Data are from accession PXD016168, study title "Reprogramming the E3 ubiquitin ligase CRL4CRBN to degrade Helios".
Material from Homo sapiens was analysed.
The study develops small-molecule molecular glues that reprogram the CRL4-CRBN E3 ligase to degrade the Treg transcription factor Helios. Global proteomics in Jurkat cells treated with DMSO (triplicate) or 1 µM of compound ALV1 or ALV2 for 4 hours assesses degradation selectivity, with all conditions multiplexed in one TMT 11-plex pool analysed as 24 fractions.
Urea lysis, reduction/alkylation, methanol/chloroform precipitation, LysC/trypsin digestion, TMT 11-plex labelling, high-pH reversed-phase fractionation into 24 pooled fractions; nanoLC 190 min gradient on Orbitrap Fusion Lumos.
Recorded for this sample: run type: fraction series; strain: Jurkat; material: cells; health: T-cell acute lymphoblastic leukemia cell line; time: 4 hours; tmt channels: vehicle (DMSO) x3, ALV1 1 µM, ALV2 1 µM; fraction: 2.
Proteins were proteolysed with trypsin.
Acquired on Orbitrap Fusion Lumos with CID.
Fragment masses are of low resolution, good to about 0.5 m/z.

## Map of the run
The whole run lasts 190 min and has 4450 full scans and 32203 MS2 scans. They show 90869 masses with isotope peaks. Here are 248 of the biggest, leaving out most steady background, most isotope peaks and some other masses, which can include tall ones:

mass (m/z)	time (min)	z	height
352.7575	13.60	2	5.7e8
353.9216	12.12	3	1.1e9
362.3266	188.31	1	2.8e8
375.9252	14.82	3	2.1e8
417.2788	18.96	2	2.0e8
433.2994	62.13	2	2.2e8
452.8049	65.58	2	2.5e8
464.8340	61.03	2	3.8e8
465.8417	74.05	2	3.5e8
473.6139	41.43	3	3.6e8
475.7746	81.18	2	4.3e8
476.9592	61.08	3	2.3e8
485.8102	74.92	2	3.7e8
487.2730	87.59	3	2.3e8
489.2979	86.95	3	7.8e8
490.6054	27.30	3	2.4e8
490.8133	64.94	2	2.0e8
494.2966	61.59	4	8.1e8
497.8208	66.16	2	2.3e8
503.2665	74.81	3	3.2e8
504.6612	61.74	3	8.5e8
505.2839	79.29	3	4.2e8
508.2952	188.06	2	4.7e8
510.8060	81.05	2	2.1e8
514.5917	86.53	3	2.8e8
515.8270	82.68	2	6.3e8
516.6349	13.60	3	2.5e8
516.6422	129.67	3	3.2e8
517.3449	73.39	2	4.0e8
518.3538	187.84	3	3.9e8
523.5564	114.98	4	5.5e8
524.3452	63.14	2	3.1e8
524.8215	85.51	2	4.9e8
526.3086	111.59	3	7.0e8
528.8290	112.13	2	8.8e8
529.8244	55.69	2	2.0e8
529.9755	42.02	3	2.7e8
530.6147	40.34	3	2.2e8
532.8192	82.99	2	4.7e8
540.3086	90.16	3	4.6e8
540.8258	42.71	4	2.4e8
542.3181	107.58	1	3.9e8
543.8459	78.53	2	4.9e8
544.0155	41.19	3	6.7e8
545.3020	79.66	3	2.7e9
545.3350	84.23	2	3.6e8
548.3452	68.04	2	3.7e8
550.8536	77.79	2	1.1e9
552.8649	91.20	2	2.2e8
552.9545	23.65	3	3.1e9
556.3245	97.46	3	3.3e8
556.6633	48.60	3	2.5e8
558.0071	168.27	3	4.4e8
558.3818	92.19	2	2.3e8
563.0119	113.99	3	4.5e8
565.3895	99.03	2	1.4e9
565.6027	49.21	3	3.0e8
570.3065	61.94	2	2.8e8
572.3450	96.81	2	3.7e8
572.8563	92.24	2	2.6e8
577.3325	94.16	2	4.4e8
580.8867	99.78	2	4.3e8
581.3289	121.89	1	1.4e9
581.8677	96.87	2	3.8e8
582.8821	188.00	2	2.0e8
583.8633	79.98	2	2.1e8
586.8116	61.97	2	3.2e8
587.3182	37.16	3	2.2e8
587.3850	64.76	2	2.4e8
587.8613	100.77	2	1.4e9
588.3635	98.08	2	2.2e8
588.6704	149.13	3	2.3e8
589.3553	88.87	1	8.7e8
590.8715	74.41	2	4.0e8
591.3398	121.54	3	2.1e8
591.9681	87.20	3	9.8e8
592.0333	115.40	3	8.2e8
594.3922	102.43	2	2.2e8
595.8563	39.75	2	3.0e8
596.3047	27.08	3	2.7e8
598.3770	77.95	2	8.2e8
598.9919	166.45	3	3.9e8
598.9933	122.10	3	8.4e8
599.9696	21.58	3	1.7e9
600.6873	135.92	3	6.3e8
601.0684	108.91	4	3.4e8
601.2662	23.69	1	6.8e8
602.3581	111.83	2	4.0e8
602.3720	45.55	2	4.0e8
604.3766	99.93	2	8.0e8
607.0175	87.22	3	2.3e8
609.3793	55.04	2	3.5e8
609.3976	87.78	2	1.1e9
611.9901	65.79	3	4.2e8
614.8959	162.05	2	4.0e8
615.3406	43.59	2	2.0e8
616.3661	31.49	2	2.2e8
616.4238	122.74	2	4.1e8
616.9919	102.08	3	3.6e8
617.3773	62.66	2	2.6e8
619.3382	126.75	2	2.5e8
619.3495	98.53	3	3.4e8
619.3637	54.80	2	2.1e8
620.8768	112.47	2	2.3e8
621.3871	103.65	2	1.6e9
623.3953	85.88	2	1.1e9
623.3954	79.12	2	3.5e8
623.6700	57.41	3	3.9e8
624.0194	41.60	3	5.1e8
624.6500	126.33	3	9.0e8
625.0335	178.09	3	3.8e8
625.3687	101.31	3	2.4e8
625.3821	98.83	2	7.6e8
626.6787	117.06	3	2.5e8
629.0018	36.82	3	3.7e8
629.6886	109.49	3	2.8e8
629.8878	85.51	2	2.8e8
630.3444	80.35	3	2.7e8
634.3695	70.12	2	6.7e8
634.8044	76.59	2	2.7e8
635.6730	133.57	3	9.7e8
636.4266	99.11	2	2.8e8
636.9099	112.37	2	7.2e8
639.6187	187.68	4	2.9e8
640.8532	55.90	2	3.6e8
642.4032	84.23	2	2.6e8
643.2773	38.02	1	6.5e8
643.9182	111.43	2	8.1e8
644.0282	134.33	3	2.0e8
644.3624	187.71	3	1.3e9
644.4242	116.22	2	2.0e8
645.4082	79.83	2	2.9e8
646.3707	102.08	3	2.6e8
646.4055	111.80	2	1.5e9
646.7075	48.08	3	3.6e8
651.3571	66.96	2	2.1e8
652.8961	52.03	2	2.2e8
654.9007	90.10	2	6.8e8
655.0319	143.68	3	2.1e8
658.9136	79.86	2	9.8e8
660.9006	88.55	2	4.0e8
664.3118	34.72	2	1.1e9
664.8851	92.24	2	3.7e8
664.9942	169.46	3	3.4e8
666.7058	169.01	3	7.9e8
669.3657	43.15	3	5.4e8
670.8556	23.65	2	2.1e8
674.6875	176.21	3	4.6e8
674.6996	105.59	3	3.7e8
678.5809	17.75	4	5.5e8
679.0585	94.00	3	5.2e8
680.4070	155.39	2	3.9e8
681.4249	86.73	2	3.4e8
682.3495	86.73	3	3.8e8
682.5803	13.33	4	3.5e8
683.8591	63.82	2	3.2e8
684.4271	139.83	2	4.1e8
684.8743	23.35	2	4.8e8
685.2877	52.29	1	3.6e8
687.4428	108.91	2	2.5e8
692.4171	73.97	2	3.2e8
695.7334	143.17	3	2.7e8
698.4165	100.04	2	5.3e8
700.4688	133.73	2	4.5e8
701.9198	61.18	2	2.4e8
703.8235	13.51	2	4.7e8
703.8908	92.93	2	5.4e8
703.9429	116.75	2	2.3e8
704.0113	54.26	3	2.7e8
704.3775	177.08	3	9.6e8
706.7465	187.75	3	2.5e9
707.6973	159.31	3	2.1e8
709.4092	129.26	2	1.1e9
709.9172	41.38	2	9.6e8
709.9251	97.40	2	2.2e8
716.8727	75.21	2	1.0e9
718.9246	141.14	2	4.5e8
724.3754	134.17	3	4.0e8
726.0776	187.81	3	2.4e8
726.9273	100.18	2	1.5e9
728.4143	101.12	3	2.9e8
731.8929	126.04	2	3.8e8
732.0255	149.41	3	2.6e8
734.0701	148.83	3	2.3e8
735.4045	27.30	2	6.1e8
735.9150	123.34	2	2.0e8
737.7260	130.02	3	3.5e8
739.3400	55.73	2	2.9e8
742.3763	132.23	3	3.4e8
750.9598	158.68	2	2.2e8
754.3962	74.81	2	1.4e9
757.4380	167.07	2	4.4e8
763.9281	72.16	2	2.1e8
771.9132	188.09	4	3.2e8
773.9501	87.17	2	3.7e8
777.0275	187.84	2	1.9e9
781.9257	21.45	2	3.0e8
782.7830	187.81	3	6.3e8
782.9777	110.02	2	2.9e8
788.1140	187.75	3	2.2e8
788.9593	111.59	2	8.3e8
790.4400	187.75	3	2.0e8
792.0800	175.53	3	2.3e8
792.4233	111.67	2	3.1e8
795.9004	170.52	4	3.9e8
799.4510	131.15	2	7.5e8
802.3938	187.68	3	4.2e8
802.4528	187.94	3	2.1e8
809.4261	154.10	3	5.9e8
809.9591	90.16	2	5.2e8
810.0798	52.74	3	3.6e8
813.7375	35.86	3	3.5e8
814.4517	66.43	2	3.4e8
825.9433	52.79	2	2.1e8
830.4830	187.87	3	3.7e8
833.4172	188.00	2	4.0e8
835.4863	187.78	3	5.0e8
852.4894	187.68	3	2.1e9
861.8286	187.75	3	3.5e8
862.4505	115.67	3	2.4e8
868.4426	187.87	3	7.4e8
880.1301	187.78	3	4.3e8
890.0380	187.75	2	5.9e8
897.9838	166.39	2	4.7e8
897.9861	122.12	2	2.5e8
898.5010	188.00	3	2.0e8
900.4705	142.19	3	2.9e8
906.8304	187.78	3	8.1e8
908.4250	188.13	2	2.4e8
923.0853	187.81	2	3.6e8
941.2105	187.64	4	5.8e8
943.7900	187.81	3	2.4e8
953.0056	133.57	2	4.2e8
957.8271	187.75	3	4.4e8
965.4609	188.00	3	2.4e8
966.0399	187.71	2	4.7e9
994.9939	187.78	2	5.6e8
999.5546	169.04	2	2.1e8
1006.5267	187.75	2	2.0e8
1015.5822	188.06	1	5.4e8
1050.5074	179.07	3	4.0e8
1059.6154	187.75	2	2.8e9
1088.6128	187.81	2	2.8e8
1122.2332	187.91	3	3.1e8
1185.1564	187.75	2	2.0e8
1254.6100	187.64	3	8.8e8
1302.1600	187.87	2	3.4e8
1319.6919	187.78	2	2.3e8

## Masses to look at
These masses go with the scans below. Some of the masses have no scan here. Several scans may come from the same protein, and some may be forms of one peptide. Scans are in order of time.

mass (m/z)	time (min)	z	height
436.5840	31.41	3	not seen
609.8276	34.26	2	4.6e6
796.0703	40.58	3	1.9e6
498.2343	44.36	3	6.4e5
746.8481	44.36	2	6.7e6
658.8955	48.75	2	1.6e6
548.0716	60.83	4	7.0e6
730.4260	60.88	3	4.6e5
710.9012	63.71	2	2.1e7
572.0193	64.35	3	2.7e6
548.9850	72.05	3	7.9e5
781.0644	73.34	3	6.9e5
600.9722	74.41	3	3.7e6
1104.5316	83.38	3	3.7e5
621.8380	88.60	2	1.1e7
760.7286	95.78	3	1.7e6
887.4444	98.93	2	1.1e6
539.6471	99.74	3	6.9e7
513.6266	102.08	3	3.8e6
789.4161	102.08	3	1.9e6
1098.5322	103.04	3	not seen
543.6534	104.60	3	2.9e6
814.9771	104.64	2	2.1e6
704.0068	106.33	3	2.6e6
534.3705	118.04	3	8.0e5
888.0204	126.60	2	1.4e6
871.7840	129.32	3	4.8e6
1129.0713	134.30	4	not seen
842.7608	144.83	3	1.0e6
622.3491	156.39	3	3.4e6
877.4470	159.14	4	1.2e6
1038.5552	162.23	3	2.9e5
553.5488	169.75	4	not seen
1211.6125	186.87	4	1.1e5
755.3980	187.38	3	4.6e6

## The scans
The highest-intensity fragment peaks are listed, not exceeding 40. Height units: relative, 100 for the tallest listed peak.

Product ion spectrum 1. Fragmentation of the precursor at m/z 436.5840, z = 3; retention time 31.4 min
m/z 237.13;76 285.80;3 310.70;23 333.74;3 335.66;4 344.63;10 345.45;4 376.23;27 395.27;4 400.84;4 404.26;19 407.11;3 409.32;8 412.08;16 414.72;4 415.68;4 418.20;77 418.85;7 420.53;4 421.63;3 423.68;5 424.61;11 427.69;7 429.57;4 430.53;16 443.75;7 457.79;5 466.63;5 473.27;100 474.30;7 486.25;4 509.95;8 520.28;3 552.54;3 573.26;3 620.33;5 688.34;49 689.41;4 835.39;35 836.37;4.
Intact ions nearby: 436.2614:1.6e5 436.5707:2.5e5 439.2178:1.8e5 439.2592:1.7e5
Fragment ions:
237.13,y2²⁺
310.70,y3²⁺
335.66,b4-H2O²⁺
344.63,b4²⁺
376.23,y1
412.08,y5²⁺
418.20,b5²⁺
430.53,precursor-H2O³⁺
473.27,y2
474.30,y2 iso1
486.25,b2
573.26,b3
620.33,y3
688.34,b4
689.41,b4 iso1
835.39,b5
836.37,b5 iso1
ID: (+229.16)-QQSDFPK(+229.16)
How sure: 0.99
Source protein: Probable ATP-dependent RNA helicase DHX40 (DHX40, Q8IX18)

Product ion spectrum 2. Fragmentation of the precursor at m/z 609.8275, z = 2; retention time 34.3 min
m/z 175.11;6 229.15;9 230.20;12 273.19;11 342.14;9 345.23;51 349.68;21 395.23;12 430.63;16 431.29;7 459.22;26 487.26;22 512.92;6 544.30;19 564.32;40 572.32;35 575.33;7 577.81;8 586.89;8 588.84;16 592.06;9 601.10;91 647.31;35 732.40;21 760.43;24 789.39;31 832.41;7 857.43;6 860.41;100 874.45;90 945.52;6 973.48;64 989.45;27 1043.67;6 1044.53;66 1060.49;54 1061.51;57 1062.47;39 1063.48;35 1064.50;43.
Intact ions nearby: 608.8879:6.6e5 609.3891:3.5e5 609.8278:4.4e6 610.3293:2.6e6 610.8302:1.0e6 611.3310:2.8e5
Fragment ions:
175.11,y1
229.15,y2-NH3
342.14,y3-NH3
345.23,b1
431.29,a2
459.22,b2
487.26,y5
544.30,a3
572.32,b3
601.10,precursor-H2O²⁺
647.31,y6
732.40,b4
760.43,y7
789.39,b5
832.41,a6
857.43,y8-NH3
860.41,b6
874.45,y8
945.52,a7
973.48,b7
1044.53,b8
ID: (+229.16)-DNIC(+57.02)GALAR
How sure: 0.99
Source protein: Importin-4 (IPO4, Q8TEX9)

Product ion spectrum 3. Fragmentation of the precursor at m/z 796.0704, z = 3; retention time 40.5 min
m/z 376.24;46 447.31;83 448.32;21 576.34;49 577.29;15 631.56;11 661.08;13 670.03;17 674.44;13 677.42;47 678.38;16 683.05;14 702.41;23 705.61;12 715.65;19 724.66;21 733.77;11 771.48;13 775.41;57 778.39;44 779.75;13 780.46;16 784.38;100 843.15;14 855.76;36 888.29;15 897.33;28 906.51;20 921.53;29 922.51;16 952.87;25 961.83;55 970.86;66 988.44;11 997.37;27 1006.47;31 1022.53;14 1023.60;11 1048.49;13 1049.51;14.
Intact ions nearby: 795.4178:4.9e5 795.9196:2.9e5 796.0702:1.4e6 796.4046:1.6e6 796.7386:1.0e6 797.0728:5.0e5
Fragment ions:
376.24,y1
447.31,y2
448.32,y2 iso1
576.34,y3
577.29,y3 iso1
670.03,y11²⁺
677.42,y4
678.38,y4 iso1
683.05,b14²⁺
702.41,b6
705.61,y12²⁺
775.41,y5-NH3 or a7
843.15,y15²⁺
855.76,b17²⁺
921.53,y6
922.51,y6 iso1
970.86,b19²⁺
1022.53,y7
1023.60,y7 iso1
1048.49,b10
ID: ERFGIVTSSAGTGTTEDTEAK(+229.16)
How sure: 0.90
Source protein: SAP domain-containing ribonucleoprotein (SARNP, P82979)

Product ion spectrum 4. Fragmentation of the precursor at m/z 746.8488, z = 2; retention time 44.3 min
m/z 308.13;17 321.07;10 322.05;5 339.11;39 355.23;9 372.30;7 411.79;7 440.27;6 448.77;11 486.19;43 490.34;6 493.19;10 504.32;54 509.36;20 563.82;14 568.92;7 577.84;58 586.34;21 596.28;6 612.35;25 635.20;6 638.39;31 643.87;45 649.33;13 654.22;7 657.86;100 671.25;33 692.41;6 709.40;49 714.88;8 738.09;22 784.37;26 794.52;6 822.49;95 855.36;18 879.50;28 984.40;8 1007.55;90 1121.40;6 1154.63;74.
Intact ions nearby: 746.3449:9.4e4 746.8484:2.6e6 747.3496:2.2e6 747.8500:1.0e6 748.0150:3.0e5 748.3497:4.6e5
Fragment ions:
321.07,y2-H2O
339.11,y2
355.23,b5²⁺ or b2-NH3
372.30,b2
411.79,b6²⁺
440.27,b7²⁺
486.19,y3
504.32,b8²⁺
509.36,b3
577.84,b9²⁺
596.28,y4-H2O
638.39,b4
654.22,y5-NH3
657.86,b10²⁺
671.25,y5
692.41,b5-NH3
709.40,b5
738.09,precursor-H2O²⁺
784.37,y6
794.52,a6
822.49,b6
855.36,y7
879.50,b7
984.40,y8
1007.55,b8
1121.40,y9
1154.63,b9
ID: (+229.16)-AAHEALGQFC(+57.02)C(+57.02)
How sure: 0.99
Source protein: Importin-4 (IPO4, Q8TEX9)

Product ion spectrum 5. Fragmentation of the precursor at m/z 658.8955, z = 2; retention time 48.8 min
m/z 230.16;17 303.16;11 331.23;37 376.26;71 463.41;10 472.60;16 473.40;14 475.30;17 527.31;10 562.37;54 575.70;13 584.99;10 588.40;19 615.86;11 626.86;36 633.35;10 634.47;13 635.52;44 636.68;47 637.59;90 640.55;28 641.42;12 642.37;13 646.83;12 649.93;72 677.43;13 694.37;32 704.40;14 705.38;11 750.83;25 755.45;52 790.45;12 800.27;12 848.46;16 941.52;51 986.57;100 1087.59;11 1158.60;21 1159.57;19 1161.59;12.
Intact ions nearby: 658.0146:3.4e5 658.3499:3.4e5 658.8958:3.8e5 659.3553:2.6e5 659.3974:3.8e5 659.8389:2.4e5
Fragment ions:
303.16,a1
331.23,b1
376.26,y1
527.31,b3
562.37,y3
640.55,b4
641.42,b4 iso1
649.93,precursor-H2O²⁺
677.43,y4
755.45,b5
790.45,y5
941.52,b7
986.57,y7
ID: (+229.16)-TPVIDADK(+229.16)
How sure: 0.99
Source protein: Cytoplasmic dynein 1 heavy chain 1 (DYNC1H1, Q14204)

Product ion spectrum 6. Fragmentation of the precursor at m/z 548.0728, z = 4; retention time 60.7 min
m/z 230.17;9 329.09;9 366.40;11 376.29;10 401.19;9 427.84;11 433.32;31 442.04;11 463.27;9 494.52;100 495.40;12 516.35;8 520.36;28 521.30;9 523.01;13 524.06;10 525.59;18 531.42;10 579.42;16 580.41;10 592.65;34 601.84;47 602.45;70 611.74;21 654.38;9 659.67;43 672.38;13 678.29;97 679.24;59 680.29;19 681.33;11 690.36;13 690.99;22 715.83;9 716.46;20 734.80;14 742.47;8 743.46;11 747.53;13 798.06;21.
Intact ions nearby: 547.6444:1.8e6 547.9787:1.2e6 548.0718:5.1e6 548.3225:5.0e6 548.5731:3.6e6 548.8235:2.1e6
Fragment ions:
376.29,y1
433.32,b9³⁺
463.27,y2
494.52,b6²⁺
520.36,y3
521.30,y3 iso1
523.01,b7²⁺
579.42,b3-NH3
601.84,y9²⁺
659.67,y10²⁺
715.83,y11²⁺
742.47,b4-NH3
ID: (+229.16)-RPIYIDGRPVLC(+57.02)GSK(+229.16)
How sure: 0.99
Source protein: Microspherule protein 1 (MCRS1, Q96EZ8)

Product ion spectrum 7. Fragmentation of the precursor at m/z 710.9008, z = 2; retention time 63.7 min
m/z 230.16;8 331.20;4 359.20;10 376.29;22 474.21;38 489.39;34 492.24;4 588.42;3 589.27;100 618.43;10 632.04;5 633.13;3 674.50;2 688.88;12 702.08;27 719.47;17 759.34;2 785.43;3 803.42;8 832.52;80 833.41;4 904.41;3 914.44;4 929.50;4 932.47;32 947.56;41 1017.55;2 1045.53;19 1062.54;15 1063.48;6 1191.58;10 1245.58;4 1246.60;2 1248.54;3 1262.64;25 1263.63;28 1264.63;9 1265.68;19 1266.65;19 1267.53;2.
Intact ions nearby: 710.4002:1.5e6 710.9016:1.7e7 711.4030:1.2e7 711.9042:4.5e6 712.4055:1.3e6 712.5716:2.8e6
Fragment ions:
331.20,a1
359.20,b1
376.29,y1
474.21,b2
489.39,y2
589.27,b3
618.43,y3
674.50,a4
702.08,precursor-H2O²⁺
719.47,y4
785.43,b5-H2O
803.42,b5
832.52,y5
833.41,y5 iso1
904.41,a6
914.44,b6-H2O
929.50,y6-H2O
932.47,b6
947.56,y6
1017.55,a7
1045.53,b7
1062.54,y7
1063.48,y7 iso1
ID: (+229.16)-EDDITELK(+229.16)
How sure: 0.99
Source protein: Rap1 GTPase-GDP dissociation stimulator 1 (RAP1GDS1, P52306)

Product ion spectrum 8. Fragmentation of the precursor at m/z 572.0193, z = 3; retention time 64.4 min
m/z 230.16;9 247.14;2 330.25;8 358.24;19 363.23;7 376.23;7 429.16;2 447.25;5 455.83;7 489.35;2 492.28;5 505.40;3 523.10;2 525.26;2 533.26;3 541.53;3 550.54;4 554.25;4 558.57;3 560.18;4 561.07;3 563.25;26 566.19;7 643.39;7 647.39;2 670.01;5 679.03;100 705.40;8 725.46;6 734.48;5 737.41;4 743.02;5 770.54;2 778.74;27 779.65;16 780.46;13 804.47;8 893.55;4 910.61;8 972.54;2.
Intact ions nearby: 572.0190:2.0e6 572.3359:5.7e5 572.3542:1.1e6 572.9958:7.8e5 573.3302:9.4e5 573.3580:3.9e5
Fragment ions:
330.25,a1
358.24,b1
376.23,y1
455.83,y6²⁺
505.40,y7²⁺
525.26,b3-NH3
679.03,y10²⁺
705.40,b4
725.46,y4-NH3
804.47,b5
893.55,y6-NH3
910.61,y6
972.54,b7
ID: (+229.16)-QPSYVPAPLRK(+229.16)
How sure: 0.99
Source protein: LIM domain only protein 7 (LMO7, Q8WWI1)

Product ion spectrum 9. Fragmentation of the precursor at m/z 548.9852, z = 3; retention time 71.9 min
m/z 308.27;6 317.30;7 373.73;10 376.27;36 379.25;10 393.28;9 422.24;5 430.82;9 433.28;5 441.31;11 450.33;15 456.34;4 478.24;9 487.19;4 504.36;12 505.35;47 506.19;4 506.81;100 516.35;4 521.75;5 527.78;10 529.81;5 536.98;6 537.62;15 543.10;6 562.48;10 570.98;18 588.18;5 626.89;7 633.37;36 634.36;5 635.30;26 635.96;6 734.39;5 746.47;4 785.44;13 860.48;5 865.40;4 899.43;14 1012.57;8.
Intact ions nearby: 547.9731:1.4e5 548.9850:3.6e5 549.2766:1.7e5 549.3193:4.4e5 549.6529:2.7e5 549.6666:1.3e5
Fragment ions:
317.30,y3²⁺
373.73,y4²⁺
376.27,y1
393.28,b5²⁺
430.82,y5²⁺
441.31,b6-H2O²⁺
450.33,b6²⁺ or a2
478.24,b2
505.35,y2
506.19,y2 iso1
506.81,b7²⁺
543.10,precursor-H2O³⁺
570.98,b8²⁺
633.37,y3
634.36,y3 iso1
635.30,b9²⁺
746.47,y4
785.44,b5
860.48,y5
899.43,b6
1012.57,b7
ID: (+229.16)-TM(+15.99)PPINLQEK(+229.16)
How sure: 0.99
Source protein: Enhancer of mRNA-decapping protein 4 (EDC4, Q6P2E9)

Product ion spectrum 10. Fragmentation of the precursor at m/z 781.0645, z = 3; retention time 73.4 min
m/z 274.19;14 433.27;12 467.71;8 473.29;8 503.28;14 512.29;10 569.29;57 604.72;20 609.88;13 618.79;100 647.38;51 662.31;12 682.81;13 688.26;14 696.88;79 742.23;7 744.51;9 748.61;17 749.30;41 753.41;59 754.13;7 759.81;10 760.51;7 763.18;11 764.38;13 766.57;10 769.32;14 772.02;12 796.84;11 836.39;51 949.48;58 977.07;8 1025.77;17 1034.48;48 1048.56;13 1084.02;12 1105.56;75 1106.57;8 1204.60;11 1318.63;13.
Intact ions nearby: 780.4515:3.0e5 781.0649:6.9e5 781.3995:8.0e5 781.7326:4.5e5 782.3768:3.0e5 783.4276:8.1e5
Fragment ions:
274.19,y2
433.27,b6²⁺
467.71,b7-H2O²⁺
473.29,b2
512.29,b3-H2O or b8²⁺
569.29,b9²⁺
604.72,y17³⁺
609.88,b10-H2O²⁺
618.79,b10²⁺
647.38,b11²⁺
662.31,y5
696.88,b12²⁺
744.51,b13-H2O²⁺
749.30,y6
753.41,b13²⁺
764.38,b5
796.84,b14²⁺
836.39,y7
949.48,y8
977.07,b17²⁺
1025.77,b18-H2O²⁺
1034.48,b18²⁺
1048.56,y9
1084.02,b19²⁺
1105.56,y10
1106.57,y10 iso1
1204.60,y11
1318.63,y12
ID: (+229.16)-NEGPHTSANVGVLSSC(+57.02)LDVR
How sure: 0.99
Source protein: Host cell factor 2 (HCFC2, Q9Y5Z7)

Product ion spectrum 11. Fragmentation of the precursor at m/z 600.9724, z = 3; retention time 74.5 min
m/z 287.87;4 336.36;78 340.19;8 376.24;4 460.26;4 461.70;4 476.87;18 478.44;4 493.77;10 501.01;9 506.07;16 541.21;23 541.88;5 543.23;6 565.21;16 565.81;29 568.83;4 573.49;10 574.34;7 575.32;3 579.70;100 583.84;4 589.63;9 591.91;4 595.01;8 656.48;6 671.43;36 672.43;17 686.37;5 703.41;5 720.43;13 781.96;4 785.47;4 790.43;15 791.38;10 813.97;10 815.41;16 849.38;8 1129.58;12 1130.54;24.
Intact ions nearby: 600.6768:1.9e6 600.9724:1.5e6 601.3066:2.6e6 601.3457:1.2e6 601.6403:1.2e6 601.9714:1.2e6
Fragment ions:
460.26,y4
476.87,b6²⁺
493.77,y8²⁺
541.21,b7²⁺
573.49,b3
595.01,precursor-H2O³⁺
671.43,b9²⁺
686.37,b4
703.41,y6-NH3
720.43,y6
813.97,b12²⁺
815.41,b5
849.38,y7
ID: (+229.16)-DEVLEHELM(+15.99)VADR
How sure: 0.99
Source protein: Microspherule protein 1 (MCRS1, Q96EZ8)

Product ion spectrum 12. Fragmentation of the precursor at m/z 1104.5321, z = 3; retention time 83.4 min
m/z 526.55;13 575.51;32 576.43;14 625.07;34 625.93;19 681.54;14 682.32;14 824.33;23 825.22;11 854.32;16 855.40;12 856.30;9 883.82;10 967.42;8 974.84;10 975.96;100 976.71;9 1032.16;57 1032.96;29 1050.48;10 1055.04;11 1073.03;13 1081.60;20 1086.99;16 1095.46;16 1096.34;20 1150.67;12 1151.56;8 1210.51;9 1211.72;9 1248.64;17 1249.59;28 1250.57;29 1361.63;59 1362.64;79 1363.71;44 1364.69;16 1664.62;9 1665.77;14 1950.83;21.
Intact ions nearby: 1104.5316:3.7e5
Fragment ions:
575.51,b9²⁺
625.07,b10²⁺
681.54,b11²⁺
824.33,y7
825.22,y7 iso1
974.84,y19²⁺
1050.48,b8
1095.46,y10
1248.64,b10
1361.63,b11
ID: (+229.16)-M(+15.99)ESPSDSAVVLPSTPQASANPSSPYTNSSR picked at isotope +2
How sure: 0.45
Next best: (+229.16)-M(+15.99)ESPSDSAVVLPSTPQASAN(+0.98)PSSPYTNSSR picked at isotope +1 (confidence 0.10); (+229.16)-M(+15.99)ESPSDSAVVLPSTPQASANPSSPYTN(+0.98)SSR picked at isotope +1 (confidence 0.05)
Source protein: Swi5-dependent recombination DNA repair protein 1 homolog (SFR1, Q86XK3), if the peptide is right

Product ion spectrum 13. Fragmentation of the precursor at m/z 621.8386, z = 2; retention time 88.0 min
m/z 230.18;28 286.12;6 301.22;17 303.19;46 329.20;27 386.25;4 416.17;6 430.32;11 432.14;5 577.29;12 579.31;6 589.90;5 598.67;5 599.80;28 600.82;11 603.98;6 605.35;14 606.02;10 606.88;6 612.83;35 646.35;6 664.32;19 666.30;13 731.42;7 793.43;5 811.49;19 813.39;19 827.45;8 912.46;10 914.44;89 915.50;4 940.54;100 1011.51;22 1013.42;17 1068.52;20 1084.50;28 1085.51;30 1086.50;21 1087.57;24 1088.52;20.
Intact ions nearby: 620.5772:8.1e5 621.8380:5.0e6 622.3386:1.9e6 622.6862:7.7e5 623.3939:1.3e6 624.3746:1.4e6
Fragment ions:
286.12,y3-NH3
301.22,a1
303.19,y3
329.20,b1
430.32,b2
432.14,y4
577.29,b3
579.31,y5
612.83,precursor-H2O²⁺
646.35,b4-H2O
664.32,b4
666.30,y6
793.43,b5-H2O
811.49,b5
813.39,y7
912.46,a6
914.44,y8
915.50,y8 iso1
940.54,b6
1011.51,b7
1068.52,b8
ID: (+229.16)-VTFSFEAGR
How sure: 0.99
Source protein: Docking protein 2 (DOK2, O60496)

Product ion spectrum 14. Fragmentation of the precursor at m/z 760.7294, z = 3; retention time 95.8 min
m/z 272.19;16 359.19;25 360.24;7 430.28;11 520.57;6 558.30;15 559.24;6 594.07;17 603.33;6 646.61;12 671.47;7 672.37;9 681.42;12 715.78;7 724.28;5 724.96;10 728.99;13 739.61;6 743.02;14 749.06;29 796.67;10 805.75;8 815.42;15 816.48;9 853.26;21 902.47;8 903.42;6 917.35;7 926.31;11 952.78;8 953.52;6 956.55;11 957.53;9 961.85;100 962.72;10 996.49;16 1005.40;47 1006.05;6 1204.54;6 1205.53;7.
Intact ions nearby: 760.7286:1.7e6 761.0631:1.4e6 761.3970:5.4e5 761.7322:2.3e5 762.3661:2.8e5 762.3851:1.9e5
Fragment ions:
272.19,y2
359.19,y3
360.24,y3 iso1
430.28,y4
558.30,y5
559.24,y5 iso1
646.61,b10²⁺
681.42,b4-H2O
724.28,b12-H2O²⁺
796.67,b14-H2O²⁺
805.75,b14²⁺
815.42,y8
816.48,y8 iso1
902.47,y9
926.31,b16²⁺
956.55,b7
961.85,b17²⁺
996.49,b18-H2O²⁺ or b18-NH3²⁺
1005.40,b18²⁺
1204.54,b9
1205.53,y12-H2O
ID: (+229.16)-LQLDGSLTM(+15.99)SSSGSLQASPR
How sure: 0.90
Source protein: Enhancer of mRNA-decapping protein 4 (EDC4, Q6P2E9)

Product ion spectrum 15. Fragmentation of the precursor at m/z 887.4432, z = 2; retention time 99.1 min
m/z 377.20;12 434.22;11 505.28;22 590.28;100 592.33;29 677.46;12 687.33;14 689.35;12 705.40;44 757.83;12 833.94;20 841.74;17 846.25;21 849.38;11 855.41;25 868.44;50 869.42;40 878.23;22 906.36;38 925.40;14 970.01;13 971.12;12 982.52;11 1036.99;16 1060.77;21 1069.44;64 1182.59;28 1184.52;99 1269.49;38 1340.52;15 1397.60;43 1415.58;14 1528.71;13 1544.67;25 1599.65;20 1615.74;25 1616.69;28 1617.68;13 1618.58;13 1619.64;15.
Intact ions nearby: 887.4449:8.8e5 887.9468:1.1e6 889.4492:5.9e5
Fragment ions:
377.20,b1
434.22,b2
505.28,b3
590.28,y5
592.33,b4
677.46,a5
687.33,b5-H2O or y6-H2O
705.40,b5
849.38,y8
868.44,b6
878.23,precursor-H2O²⁺
906.36,y9
925.40,b7
982.52,b8
1069.44,y10
1182.59,y11
1184.52,b10
1269.49,y12
1340.52,y13
1397.60,y14
1415.58,b12
1528.71,b13
1599.65,b14
ID: (+229.16)-FGASLYGGSDC(+57.02)ALAR
How sure: 0.99
Source protein: Docking protein 2 (DOK2, O60496)

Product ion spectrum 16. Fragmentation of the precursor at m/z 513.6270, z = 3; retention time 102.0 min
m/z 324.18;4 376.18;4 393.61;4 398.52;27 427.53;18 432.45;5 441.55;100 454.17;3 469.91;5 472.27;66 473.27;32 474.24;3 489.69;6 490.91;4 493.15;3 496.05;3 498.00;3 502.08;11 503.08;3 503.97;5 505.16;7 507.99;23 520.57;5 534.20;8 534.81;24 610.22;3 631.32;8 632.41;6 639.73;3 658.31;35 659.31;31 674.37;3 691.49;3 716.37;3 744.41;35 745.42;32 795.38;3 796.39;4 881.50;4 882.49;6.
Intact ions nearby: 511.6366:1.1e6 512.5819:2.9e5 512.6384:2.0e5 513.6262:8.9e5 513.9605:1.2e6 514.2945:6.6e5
Fragment ions:
398.52,y6²⁺
441.55,b7²⁺
472.27,y4
507.99,precursor-H2O³⁺
534.20,b8²⁺
631.32,b5
658.31,y5
744.41,b6
795.38,y6
881.50,b7
ID: (+229.16)-LSGSGLHWPLSR
How sure: 0.90
Source protein: Histone deacetylase 7 (HDAC7, Q8WUI4)

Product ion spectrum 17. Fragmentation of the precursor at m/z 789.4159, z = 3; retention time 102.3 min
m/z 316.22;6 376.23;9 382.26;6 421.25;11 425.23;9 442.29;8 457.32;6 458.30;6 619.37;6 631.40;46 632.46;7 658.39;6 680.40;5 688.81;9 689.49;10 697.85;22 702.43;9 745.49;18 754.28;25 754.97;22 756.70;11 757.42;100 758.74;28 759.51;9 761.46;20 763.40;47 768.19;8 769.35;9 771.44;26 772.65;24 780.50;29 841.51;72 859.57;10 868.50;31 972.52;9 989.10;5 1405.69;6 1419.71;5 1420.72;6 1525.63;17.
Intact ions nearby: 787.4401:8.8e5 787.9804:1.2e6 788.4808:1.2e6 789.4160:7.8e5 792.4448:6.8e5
Fragment ions:
316.22,y4²⁺
376.23,y1
421.25,y6²⁺
457.32,b9²⁺
631.40,y4
632.46,y4 iso1
688.81,b14-H2O²⁺ or y18³⁺
697.85,b14²⁺
754.28,b15-H2O²⁺
763.40,b15²⁺
771.44,y13²⁺
841.51,y6
859.57,b17-H2O²⁺
868.50,b17²⁺
972.52,y7
989.10,y17²⁺
1525.63,b15
ID: TSNSQHGNSAPSLLMPLPGTK(+229.16)
How sure: 0.90
Source protein: Synergin gamma (SYNRG, Q9UMZ2)

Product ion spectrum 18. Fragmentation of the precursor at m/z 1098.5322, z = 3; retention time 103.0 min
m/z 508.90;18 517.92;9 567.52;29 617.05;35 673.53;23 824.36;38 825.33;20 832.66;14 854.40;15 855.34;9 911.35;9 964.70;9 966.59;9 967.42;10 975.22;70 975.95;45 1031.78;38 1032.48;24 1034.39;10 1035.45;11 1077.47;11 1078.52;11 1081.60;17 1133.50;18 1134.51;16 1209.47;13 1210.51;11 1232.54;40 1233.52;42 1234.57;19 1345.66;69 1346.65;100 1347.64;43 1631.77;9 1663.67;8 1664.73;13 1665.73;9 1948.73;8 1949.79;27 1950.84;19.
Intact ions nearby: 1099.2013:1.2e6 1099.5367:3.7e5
Fragment ions:
517.92,b8²⁺
567.52,b9²⁺
617.05,b10²⁺
673.53,b11²⁺
824.36,y7
825.33,y7 iso1
832.66,y16²⁺
911.35,y8
975.22,y19²⁺
1031.78,y20²⁺
1034.39,b8
1077.47,y10-H2O
1133.50,b9
1134.51,b9 iso1
1209.47,y11
1210.51,y11 iso1
1232.54,b10
1345.66,b11
1663.67,y16
1948.73,y19
ID: (+229.16)-MESPSDSAVVLPSTPQASANPSSPYTNSSR
How sure: 0.90
Source protein: Swi5-dependent recombination DNA repair protein 1 homolog (SFR1, Q86XK3)

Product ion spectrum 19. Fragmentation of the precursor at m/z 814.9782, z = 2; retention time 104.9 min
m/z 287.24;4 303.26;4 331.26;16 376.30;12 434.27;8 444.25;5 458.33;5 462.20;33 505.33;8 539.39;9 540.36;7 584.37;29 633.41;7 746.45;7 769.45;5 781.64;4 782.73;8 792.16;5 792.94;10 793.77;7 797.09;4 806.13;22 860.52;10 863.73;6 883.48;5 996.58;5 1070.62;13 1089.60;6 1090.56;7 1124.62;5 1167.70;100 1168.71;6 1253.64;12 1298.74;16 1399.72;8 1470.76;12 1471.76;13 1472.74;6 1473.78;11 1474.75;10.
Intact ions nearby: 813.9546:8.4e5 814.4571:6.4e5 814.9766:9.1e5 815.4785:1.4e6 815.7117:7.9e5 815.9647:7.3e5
Relative to scan 9, this peptide measures about 15.99 Da lighter. Shared peaks include scan 9's y1, y2, y3, y4 and y5. Shifted by that mass: scan 9's b2 to 462.20, b5 to 769.45, b6 to 883.48, b7 to 996.58.
Fragment ions:
303.26,a1
331.26,b1
376.30,y1
434.27,a2
444.25,b2-H2O
462.20,b2
505.33,y2
584.37,y8²⁺
633.41,y3
746.45,y4
769.45,b5
806.13,precursor-H2O²⁺
860.52,y5
883.48,b6
996.58,b7
1070.62,y7
1124.62,b8
1167.70,y8
1168.71,y8 iso1
1253.64,b9
1298.74,y9
ID: (+229.16)-TMPPINLQEK(+229.16)
How sure: 0.99
Source protein: Enhancer of mRNA-decapping protein 4 (EDC4, Q6P2E9)

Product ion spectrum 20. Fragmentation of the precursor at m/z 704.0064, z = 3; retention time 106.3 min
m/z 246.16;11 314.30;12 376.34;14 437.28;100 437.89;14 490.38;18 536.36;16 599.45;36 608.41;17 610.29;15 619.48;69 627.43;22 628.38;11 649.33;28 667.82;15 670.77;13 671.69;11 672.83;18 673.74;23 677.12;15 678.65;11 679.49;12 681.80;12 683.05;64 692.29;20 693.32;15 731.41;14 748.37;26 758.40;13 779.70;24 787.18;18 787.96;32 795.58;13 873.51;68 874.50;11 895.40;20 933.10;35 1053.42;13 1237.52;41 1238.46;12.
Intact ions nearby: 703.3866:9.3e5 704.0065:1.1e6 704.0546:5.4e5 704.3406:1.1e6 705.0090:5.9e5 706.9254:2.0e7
Fragment ions:
246.16,y2
314.30,b3²⁺
437.28,b5²⁺
490.38,b2
599.45,a3
608.41,b9²⁺
610.29,y11-H2O²⁺
619.48,y11²⁺
627.43,b3
628.38,b3 iso1
649.33,y5
667.82,y12-H2O²⁺
672.83,b10-H2O²⁺
677.12,y12²⁺
681.80,b10²⁺
731.41,b11²⁺ or y6-NH3
748.37,y6
758.40,b4
795.58,b12²⁺
873.51,b5
874.50,b5 iso1
895.40,y7
933.10,b14²⁺
1053.42,y9
1237.52,y11
1238.46,y11 iso1
ID: (+229.16)-LFHMDPSGTFVQC(+57.02)DAR
How sure: 0.99
Source protein: Proteasome subunit alpha type-5 (PSMA5, P28066)

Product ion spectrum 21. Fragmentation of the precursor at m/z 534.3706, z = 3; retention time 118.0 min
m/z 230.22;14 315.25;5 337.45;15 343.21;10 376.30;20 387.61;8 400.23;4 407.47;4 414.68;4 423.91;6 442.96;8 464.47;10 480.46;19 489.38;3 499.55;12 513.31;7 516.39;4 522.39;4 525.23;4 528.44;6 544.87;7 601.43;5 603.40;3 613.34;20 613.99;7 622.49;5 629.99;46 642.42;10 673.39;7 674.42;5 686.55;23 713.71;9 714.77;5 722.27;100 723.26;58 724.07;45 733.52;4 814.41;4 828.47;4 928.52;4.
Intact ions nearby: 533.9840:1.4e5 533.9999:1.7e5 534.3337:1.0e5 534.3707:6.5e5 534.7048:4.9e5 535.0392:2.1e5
Fragment ions:
315.25,a1
343.21,b1
376.30,y1
423.91,y3²⁺
480.46,y4²⁺
613.34,b7²⁺
629.99,y7²⁺
642.42,b4
733.52,y2
ID: (+229.16)-LAEVILK(+229.16)K(+229.16)
How sure: 0.90
Source protein: Histone deacetylase 7 (HDAC7, Q8WUI4)

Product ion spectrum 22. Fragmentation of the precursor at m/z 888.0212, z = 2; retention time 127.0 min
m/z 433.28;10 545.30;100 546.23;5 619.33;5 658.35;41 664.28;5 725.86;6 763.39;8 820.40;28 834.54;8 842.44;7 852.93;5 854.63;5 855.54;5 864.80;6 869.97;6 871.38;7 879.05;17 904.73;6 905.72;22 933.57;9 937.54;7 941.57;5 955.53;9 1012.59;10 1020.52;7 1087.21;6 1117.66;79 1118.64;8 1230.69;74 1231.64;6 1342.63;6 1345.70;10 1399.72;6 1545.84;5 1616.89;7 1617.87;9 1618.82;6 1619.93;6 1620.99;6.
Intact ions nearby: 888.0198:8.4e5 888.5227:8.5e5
Fragment ions:
433.28,y2
545.30,b3
546.23,b3 iso1
619.33,y4
658.35,b4
763.39,y6
820.40,y7
842.44,b6
879.05,precursor-H2O²⁺
933.57,y8
937.54,b7-H2O
955.53,b7
1012.59,b8
1020.52,y9
1117.66,y10
1118.64,y10 iso1
1230.69,y11
1231.64,y11 iso1
1342.63,b12
1345.70,y12
1399.72,b13
ID: (+229.16)-SLDLPSIGGSSVGK(+229.16)
How sure: 0.99
Source protein: Synergin gamma (SYNRG, Q9UMZ2)

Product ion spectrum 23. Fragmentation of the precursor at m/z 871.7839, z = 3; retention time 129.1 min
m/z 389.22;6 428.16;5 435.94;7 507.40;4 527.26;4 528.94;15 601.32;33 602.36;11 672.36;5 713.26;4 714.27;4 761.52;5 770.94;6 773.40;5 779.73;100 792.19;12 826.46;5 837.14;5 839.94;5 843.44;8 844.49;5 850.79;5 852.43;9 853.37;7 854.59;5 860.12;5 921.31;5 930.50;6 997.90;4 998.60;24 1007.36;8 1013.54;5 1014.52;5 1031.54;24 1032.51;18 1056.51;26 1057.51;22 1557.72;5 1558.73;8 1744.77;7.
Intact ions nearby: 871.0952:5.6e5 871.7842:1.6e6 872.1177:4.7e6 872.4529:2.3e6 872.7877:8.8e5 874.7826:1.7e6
Fragment ions:
389.22,y3
435.94,y8²⁺
528.94,y9²⁺
601.32,y5
602.36,y5 iso1
672.36,y6
773.40,y7
779.73,b13²⁺
792.19,y14²⁺
826.46,b6-NH3
843.44,b6
844.49,b6 iso1
852.43,y8-H2O
930.50,b7
997.90,b17-H2O²⁺
1013.54,b8-H2O
1031.54,b8
1032.51,b8 iso1
1056.51,y9
1057.51,y9 iso1
1557.72,b13
ID: (+229.16)-ALTQEASTPDSQVWPTAPDITR
How sure: 0.90
Source protein: Enhancer of mRNA-decapping protein 4 (EDC4, Q6P2E9)

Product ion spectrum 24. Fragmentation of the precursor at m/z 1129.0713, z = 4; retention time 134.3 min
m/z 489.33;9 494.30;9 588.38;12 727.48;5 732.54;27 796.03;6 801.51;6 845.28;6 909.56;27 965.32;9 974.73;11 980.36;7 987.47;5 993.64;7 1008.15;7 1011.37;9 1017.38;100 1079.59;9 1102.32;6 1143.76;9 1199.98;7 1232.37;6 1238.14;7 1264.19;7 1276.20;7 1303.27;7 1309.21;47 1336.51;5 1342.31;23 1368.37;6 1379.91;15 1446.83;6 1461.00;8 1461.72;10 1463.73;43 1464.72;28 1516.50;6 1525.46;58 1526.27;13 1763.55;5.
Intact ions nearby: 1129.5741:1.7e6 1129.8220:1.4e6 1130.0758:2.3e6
Fragment ions:
489.33,y2
494.30,b7²⁺
588.38,y3
727.48,b12²⁺
732.54,y11²⁺
796.03,b13²⁺
801.51,y5
845.28,b14²⁺
909.56,b15²⁺
974.73,b26³⁺
987.47,b7
993.64,b17²⁺
1011.37,b27-H2O³⁺
1017.38,b27³⁺
1079.59,y7
1102.32,b30³⁺
1143.76,b20²⁺ or y30³⁺
1238.14,b33³⁺
1264.19,y21²⁺
1276.20,b34³⁺
1309.21,b35³⁺
1342.31,b36³⁺
1368.37,b25²⁺
1379.91,b37³⁺ or y37-H2O³⁺
1446.83,y11-NH3
1463.73,y11
1464.72,y11 iso1
1525.46,b27²⁺
1763.55,y31²⁺
ID: (+229.16)-QATADRDPAGLQHVQPAGQDFSASGWQPGTEYDNVVLK(+229.16) picked at isotope +1
How sure: 0.90
Source protein: Docking protein 2 (DOK2, O60496)

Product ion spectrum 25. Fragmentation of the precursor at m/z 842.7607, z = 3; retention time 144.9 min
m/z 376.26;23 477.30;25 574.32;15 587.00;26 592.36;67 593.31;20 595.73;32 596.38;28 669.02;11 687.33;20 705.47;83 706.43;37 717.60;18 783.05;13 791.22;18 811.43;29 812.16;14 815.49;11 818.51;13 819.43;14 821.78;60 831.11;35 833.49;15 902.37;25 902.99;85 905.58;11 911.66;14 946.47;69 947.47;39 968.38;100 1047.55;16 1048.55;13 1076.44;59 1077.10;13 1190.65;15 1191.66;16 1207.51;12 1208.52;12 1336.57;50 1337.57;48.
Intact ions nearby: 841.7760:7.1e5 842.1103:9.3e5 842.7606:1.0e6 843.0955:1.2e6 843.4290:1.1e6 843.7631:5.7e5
Fragment ions:
376.26,y1
477.30,y2
574.32,y3-H2O
587.00,y9-H2O²⁺
592.36,y3
593.31,y3 iso1
595.73,y9²⁺
669.02,b9²⁺
687.33,y4-H2O
705.47,y4
706.43,y4 iso1
717.60,b10²⁺
783.05,b11²⁺
791.22,y12²⁺
811.43,b12²⁺
818.51,y5
833.49,b5
902.37,b14-H2O²⁺
905.58,y6
911.66,b14²⁺
946.47,b6
947.47,b6 iso1
968.38,b15²⁺
1047.55,b7
1048.55,b7 iso1
1076.44,b17²⁺
1190.65,y9
1207.51,b8
1336.57,b9
1337.57,b9 iso1
ID: (+229.16)-QTC(+57.02)DVITC(+57.02)EPMGSLIDTK(+229.16)
How sure: 0.99
Source protein: Mediator of RNA polymerase II transcription subunit 12-like protein (MED12L, Q86YW9)

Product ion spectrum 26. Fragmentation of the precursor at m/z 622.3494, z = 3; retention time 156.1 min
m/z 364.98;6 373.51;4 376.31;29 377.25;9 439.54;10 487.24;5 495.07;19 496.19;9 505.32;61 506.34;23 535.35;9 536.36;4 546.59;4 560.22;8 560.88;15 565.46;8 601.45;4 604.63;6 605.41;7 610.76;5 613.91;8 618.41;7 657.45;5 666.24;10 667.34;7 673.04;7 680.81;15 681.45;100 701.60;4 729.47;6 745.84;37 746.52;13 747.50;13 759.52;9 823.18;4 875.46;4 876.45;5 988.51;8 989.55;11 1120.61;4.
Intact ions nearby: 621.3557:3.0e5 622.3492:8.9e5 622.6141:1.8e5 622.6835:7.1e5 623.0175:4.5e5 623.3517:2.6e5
Fragment ions:
376.31,y1
377.25,y1 iso1
439.54,y5²⁺
487.24,y2-H2O
495.07,b9²⁺
505.32,y2
506.34,y2 iso1
535.35,b5
536.36,b5 iso1
560.22,b10²⁺
601.45,y3-NH3
618.41,y3
666.24,y9²⁺
680.81,b12²⁺
701.60,y10²⁺
729.47,y4-NH3
745.84,b13²⁺
746.52,y4
875.46,b8
988.51,b9
ID: NVHLAPGWLMQLEK(+229.16)
How sure: 0.99
Source protein: Cytoplasmic dynein 1 heavy chain 1 (DYNC1H1, Q14204)

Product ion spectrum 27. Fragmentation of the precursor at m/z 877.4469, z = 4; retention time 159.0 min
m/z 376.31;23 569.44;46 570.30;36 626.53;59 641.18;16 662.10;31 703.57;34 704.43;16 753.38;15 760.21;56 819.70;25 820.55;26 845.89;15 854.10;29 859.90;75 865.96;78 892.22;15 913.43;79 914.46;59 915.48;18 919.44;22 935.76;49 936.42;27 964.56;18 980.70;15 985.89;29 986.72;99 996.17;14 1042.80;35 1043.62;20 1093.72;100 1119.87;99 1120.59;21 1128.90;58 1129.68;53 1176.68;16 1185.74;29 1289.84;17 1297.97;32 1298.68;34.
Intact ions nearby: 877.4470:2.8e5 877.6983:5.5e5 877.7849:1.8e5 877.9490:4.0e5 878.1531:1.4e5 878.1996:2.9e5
Fragment ions:
569.44,b3
641.18,y10²⁺
662.10,y5 or b10²⁺
753.38,b5
819.70,b13²⁺
854.10,b14-H2O²⁺
892.22,y14²⁺
913.43,b6
914.46,b6 iso1
935.76,y15²⁺
985.89,y16²⁺
1042.80,y17²⁺
1120.59,b8-H2O
1128.90,y19²⁺
1297.97,y22²⁺
ID: (+229.16)-LPEPSC(+57.02)PQLATLTSQC(+57.02)LTYEPTQRPSFR
How sure: 0.90
Source protein: Non-receptor tyrosine-protein kinase TYK2 (TYK2, P29597)

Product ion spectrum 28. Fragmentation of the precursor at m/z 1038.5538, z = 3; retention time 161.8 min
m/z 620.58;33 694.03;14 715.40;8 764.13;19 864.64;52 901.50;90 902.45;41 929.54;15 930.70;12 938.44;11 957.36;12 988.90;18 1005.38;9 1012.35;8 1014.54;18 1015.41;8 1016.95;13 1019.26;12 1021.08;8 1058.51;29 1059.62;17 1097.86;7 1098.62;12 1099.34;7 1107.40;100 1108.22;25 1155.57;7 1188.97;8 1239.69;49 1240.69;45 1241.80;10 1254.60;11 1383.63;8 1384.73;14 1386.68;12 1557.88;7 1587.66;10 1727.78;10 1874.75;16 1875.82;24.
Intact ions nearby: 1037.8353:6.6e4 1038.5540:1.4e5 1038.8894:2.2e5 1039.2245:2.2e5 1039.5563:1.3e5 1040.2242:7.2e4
Fragment ions:
620.58,y9²⁺
694.03,y10²⁺
715.40,b5
864.64,b14²⁺
901.50,y6
902.45,y6 iso1
938.44,b15²⁺
957.36,b7
1014.54,y7
1015.41,y7 iso1
1058.51,b8
1059.62,b8 iso1
1097.86,b18-H2O²⁺
1107.40,b18²⁺
1155.57,b9
1239.69,y9
1240.69,y9 iso1
1254.60,b10
1383.63,b11
1386.68,y10
1727.78,b14
1874.75,b15
ID: (+229.16)-TPTSVNQTPVETNEFPQLPEGLEK(+229.16)
How sure: 0.90
Source protein: Bridge-like lipid transfer protein family member 1 (BLTP1, Q2LD37)

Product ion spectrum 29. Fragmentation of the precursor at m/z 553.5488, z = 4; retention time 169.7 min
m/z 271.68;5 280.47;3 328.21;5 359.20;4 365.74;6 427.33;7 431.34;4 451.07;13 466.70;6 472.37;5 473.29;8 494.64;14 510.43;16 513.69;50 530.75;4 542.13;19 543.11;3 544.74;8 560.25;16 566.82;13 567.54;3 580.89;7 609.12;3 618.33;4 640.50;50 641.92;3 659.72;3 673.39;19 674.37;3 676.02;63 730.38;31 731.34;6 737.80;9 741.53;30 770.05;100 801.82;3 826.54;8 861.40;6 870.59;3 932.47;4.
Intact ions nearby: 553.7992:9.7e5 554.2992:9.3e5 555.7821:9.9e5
Fragment ions:
359.20,y3
451.07,y11³⁺
472.37,y4
473.29,b2
494.64,y12³⁺
510.43,y8²⁺
513.69,y13³⁺
560.25,b3
566.82,y9²⁺
640.50,y10²⁺
673.39,b4
674.37,b4 iso1
676.02,y11²⁺
730.38,b5
731.34,b5 iso1
741.53,y12²⁺
770.05,y13²⁺
801.82,b12²⁺
826.54,y14²⁺
861.40,b6
932.47,b7
ID: (+229.16)-NESLGMAFLHLC(+57.02)HLALR
How sure: 0.99
Source protein: Non-receptor tyrosine-protein kinase TYK2 (TYK2, P29597)

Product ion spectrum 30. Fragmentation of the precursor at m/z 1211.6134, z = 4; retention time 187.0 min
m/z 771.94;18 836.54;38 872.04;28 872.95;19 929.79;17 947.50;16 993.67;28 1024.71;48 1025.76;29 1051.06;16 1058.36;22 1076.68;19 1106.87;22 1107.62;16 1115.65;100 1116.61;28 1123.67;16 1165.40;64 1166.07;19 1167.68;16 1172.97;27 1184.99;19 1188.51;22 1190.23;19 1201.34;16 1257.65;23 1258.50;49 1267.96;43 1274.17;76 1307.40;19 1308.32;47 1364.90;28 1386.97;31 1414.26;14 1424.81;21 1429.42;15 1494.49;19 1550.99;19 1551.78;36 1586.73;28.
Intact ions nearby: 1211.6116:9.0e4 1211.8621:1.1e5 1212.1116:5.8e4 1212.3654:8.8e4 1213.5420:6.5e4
Fragment ions:
771.94,b11²⁺
836.54,b12²⁺
872.04,b13²⁺ or y19³⁺
947.50,b6
993.67,b15²⁺
1024.71,y7
1025.76,y7 iso1
1076.68,b7
1115.65,b17²⁺
1165.40,b18²⁺
1172.97,y16²⁺
1201.34,y17²⁺
1257.65,y18²⁺
1307.40,y19²⁺
1364.90,y20²⁺ or y8-NH3
1386.97,b32³⁺
1429.42,y21²⁺
1550.99,y23²⁺
1551.78,b25²⁺
1586.73,y24²⁺
ID: (+229.16)-LQAYLEEHAEEEANEEDVLGDETEEEETK(+229.16)PIELPVK(+229.16) picked at isotope +1
How sure: 0.90
Source protein: SAP domain-containing ribonucleoprotein (SARNP, P82979)

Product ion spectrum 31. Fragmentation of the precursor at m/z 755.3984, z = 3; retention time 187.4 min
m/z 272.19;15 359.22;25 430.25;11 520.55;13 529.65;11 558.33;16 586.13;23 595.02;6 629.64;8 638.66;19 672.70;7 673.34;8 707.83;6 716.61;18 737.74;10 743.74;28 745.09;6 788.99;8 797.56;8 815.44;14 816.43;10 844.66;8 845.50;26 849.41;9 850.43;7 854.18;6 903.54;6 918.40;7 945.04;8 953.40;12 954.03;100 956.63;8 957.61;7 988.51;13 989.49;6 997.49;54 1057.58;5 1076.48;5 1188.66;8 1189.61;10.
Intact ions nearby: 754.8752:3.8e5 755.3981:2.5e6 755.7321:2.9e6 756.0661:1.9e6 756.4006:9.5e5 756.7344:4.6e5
Relative to scan 14, this peptide measures about 15.99 Da lighter. Recurring here: that scan's b7, y2, y3, y4, y5 and y8. Shifted by that mass, divided by the ion's charge: scan 14's b9 to 1188.66, b10²⁺ to 638.66, b14²⁺ to 797.56, b18²⁺ to 997.49.
Fragment ions:
272.19,y2
359.22,y3
430.25,y4
558.33,y5
629.64,b10-H2O²⁺
638.66,b10²⁺
716.61,b12-H2O²⁺
745.09,b13-H2O²⁺
797.56,b14²⁺
815.44,y8
854.18,b15²⁺
956.63,b7
957.61,b7 iso1
997.49,b18²⁺
1057.58,b8
1076.48,y11
1188.66,b9
1189.61,y12-H2O
ID: (+229.16)-LQLDGSLTMSSSGSLQASPR
How sure: 0.90
Source protein: Enhancer of mRNA-decapping protein 4 (EDC4, Q6P2E9)

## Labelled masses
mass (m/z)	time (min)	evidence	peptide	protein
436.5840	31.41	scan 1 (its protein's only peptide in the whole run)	(+229.16)-QQSDFPK(+229.16)	DHX40 (rests on one peptide)
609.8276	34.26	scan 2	(+229.16)-DNIC(+57.02)GALAR	IPO4
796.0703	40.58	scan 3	ERFGIVTSSAGTGTTEDTEAK(+229.16)	SARNP
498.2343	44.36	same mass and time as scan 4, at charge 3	(+229.16)-AAHEALGQFC(+57.02)C(+57.02)	IPO4
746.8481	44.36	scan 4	(+229.16)-AAHEALGQFC(+57.02)C(+57.02)	IPO4
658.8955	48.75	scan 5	(+229.16)-TPVIDADK(+229.16)	DYNC1H1
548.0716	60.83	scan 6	(+229.16)-RPIYIDGRPVLC(+57.02)GSK(+229.16)	MCRS1
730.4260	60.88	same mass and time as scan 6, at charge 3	(+229.16)-RPIYIDGRPVLC(+57.02)GSK(+229.16)	MCRS1
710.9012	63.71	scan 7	(+229.16)-EDDITELK(+229.16)	RAP1GDS1
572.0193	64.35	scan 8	(+229.16)-QPSYVPAPLRK(+229.16)	LMO7
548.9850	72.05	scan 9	(+229.16)-TM(+15.99)PPINLQEK(+229.16)	EDC4
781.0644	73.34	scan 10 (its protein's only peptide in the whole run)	(+229.16)-NEGPHTSANVGVLSSC(+57.02)LDVR	HCFC2 (rests on one peptide)
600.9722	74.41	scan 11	(+229.16)-DEVLEHELM(+15.99)VADR	MCRS1
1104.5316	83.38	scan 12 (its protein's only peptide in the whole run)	(+229.16)-M(+15.99)ESPSDSAVVLPSTPQASANPSSPYTNSSR picked at isotope +2 (only a guess)	SFR1, if the peptide is right (rests on one peptide)
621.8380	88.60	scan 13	(+229.16)-VTFSFEAGR	DOK2
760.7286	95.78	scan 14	(+229.16)-LQLDGSLTM(+15.99)SSSGSLQASPR	EDC4
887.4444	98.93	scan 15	(+229.16)-FGASLYGGSDC(+57.02)ALAR	DOK2
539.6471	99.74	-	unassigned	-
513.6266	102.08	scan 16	(+229.16)-LSGSGLHWPLSR	HDAC7
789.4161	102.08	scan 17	TSNSQHGNSAPSLLMPLPGTK(+229.16)	SYNRG
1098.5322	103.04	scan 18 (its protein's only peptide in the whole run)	(+229.16)-MESPSDSAVVLPSTPQASANPSSPYTNSSR	SFR1 (rests on one peptide)
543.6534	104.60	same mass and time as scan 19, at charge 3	(+229.16)-TMPPINLQEK(+229.16)	EDC4
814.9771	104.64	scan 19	(+229.16)-TMPPINLQEK(+229.16)	EDC4
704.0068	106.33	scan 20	(+229.16)-LFHMDPSGTFVQC(+57.02)DAR	PSMA5
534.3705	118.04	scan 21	(+229.16)-LAEVILK(+229.16)K(+229.16)	HDAC7
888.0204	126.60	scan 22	(+229.16)-SLDLPSIGGSSVGK(+229.16)	SYNRG
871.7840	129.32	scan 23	(+229.16)-ALTQEASTPDSQVWPTAPDITR	EDC4
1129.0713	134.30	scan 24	(+229.16)-QATADRDPAGLQHVQPAGQDFSASGWQPGTEYDNVVLK(+229.16) picked at isotope +1	DOK2
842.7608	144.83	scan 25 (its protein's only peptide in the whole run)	(+229.16)-QTC(+57.02)DVITC(+57.02)EPMGSLIDTK(+229.16)	MED12L (rests on one peptide)
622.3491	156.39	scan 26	NVHLAPGWLMQLEK(+229.16)	DYNC1H1
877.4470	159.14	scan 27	(+229.16)-LPEPSC(+57.02)PQLATLTSQC(+57.02)LTYEPTQRPSFR	TYK2
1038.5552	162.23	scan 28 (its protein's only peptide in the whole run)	(+229.16)-TPTSVNQTPVETNEFPQLPEGLEK(+229.16)	BLTP1 (rests on one peptide)
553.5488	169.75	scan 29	(+229.16)-NESLGMAFLHLC(+57.02)HLALR	TYK2
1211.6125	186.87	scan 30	(+229.16)-LQAYLEEHAEEEANEEDVLGDETEEEETK(+229.16)PIELPVK(+229.16) picked at isotope +1	SARNP
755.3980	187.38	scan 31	(+229.16)-LQLDGSLTMSSSGSLQASPR	EDC4

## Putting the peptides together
- Scans 2 and 4: 2 peptides of Importin-4 (IPO4, Q8TEX9). These scans cover residues 716-726 and 959-967 of its 1081 residues.
- Scans 3 and 30: 2 peptides of SAP domain-containing ribonucleoprotein (SARNP, P82979). These scans cover residues 38-73 and 179-199 of its 210 residues.
- Scans 5 and 26: 2 peptides of Cytoplasmic dynein 1 heavy chain 1 (DYNC1H1, Q14204). These scans cover residues 122-129 and 4098-4111 of its 4646 residues.
- Scans 6 and 11: 2 peptides of Microspherule protein 1 (MCRS1, Q96EZ8). These scans cover residues 298-310 and 410-424 of its 462 residues.
- Scans 9, 14, 19, 23 and 31: 3 peptides of Enhancer of mRNA-decapping protein 4 (EDC4, Q6P2E9). These scans cover residues 68-77, 659-678 and 814-835 of its 1401 residues.
- Scans 13, 15 and 24: 3 peptides of Docking protein 2 (DOK2, O60496). These scans cover residues 26-40, 207-215 and 371-408 of its 412 residues.
- Scans 16 and 21: 2 peptides of Histone deacetylase 7 (HDAC7, Q8WUI4). These scans cover residues 89-96 and 344-355 of its 952 residues.
- Scans 17 and 22: 2 peptides of Synergin gamma (SYNRG, Q9UMZ2). These scans cover residues 486-506 and 812-825 of its 1314 residues.
- Scans 27 and 29: 2 peptides of Non-receptor tyrosine-protein kinase TYK2 (TYK2, P29597). These scans cover residues 181-197 and 833-860 of its 1187 residues.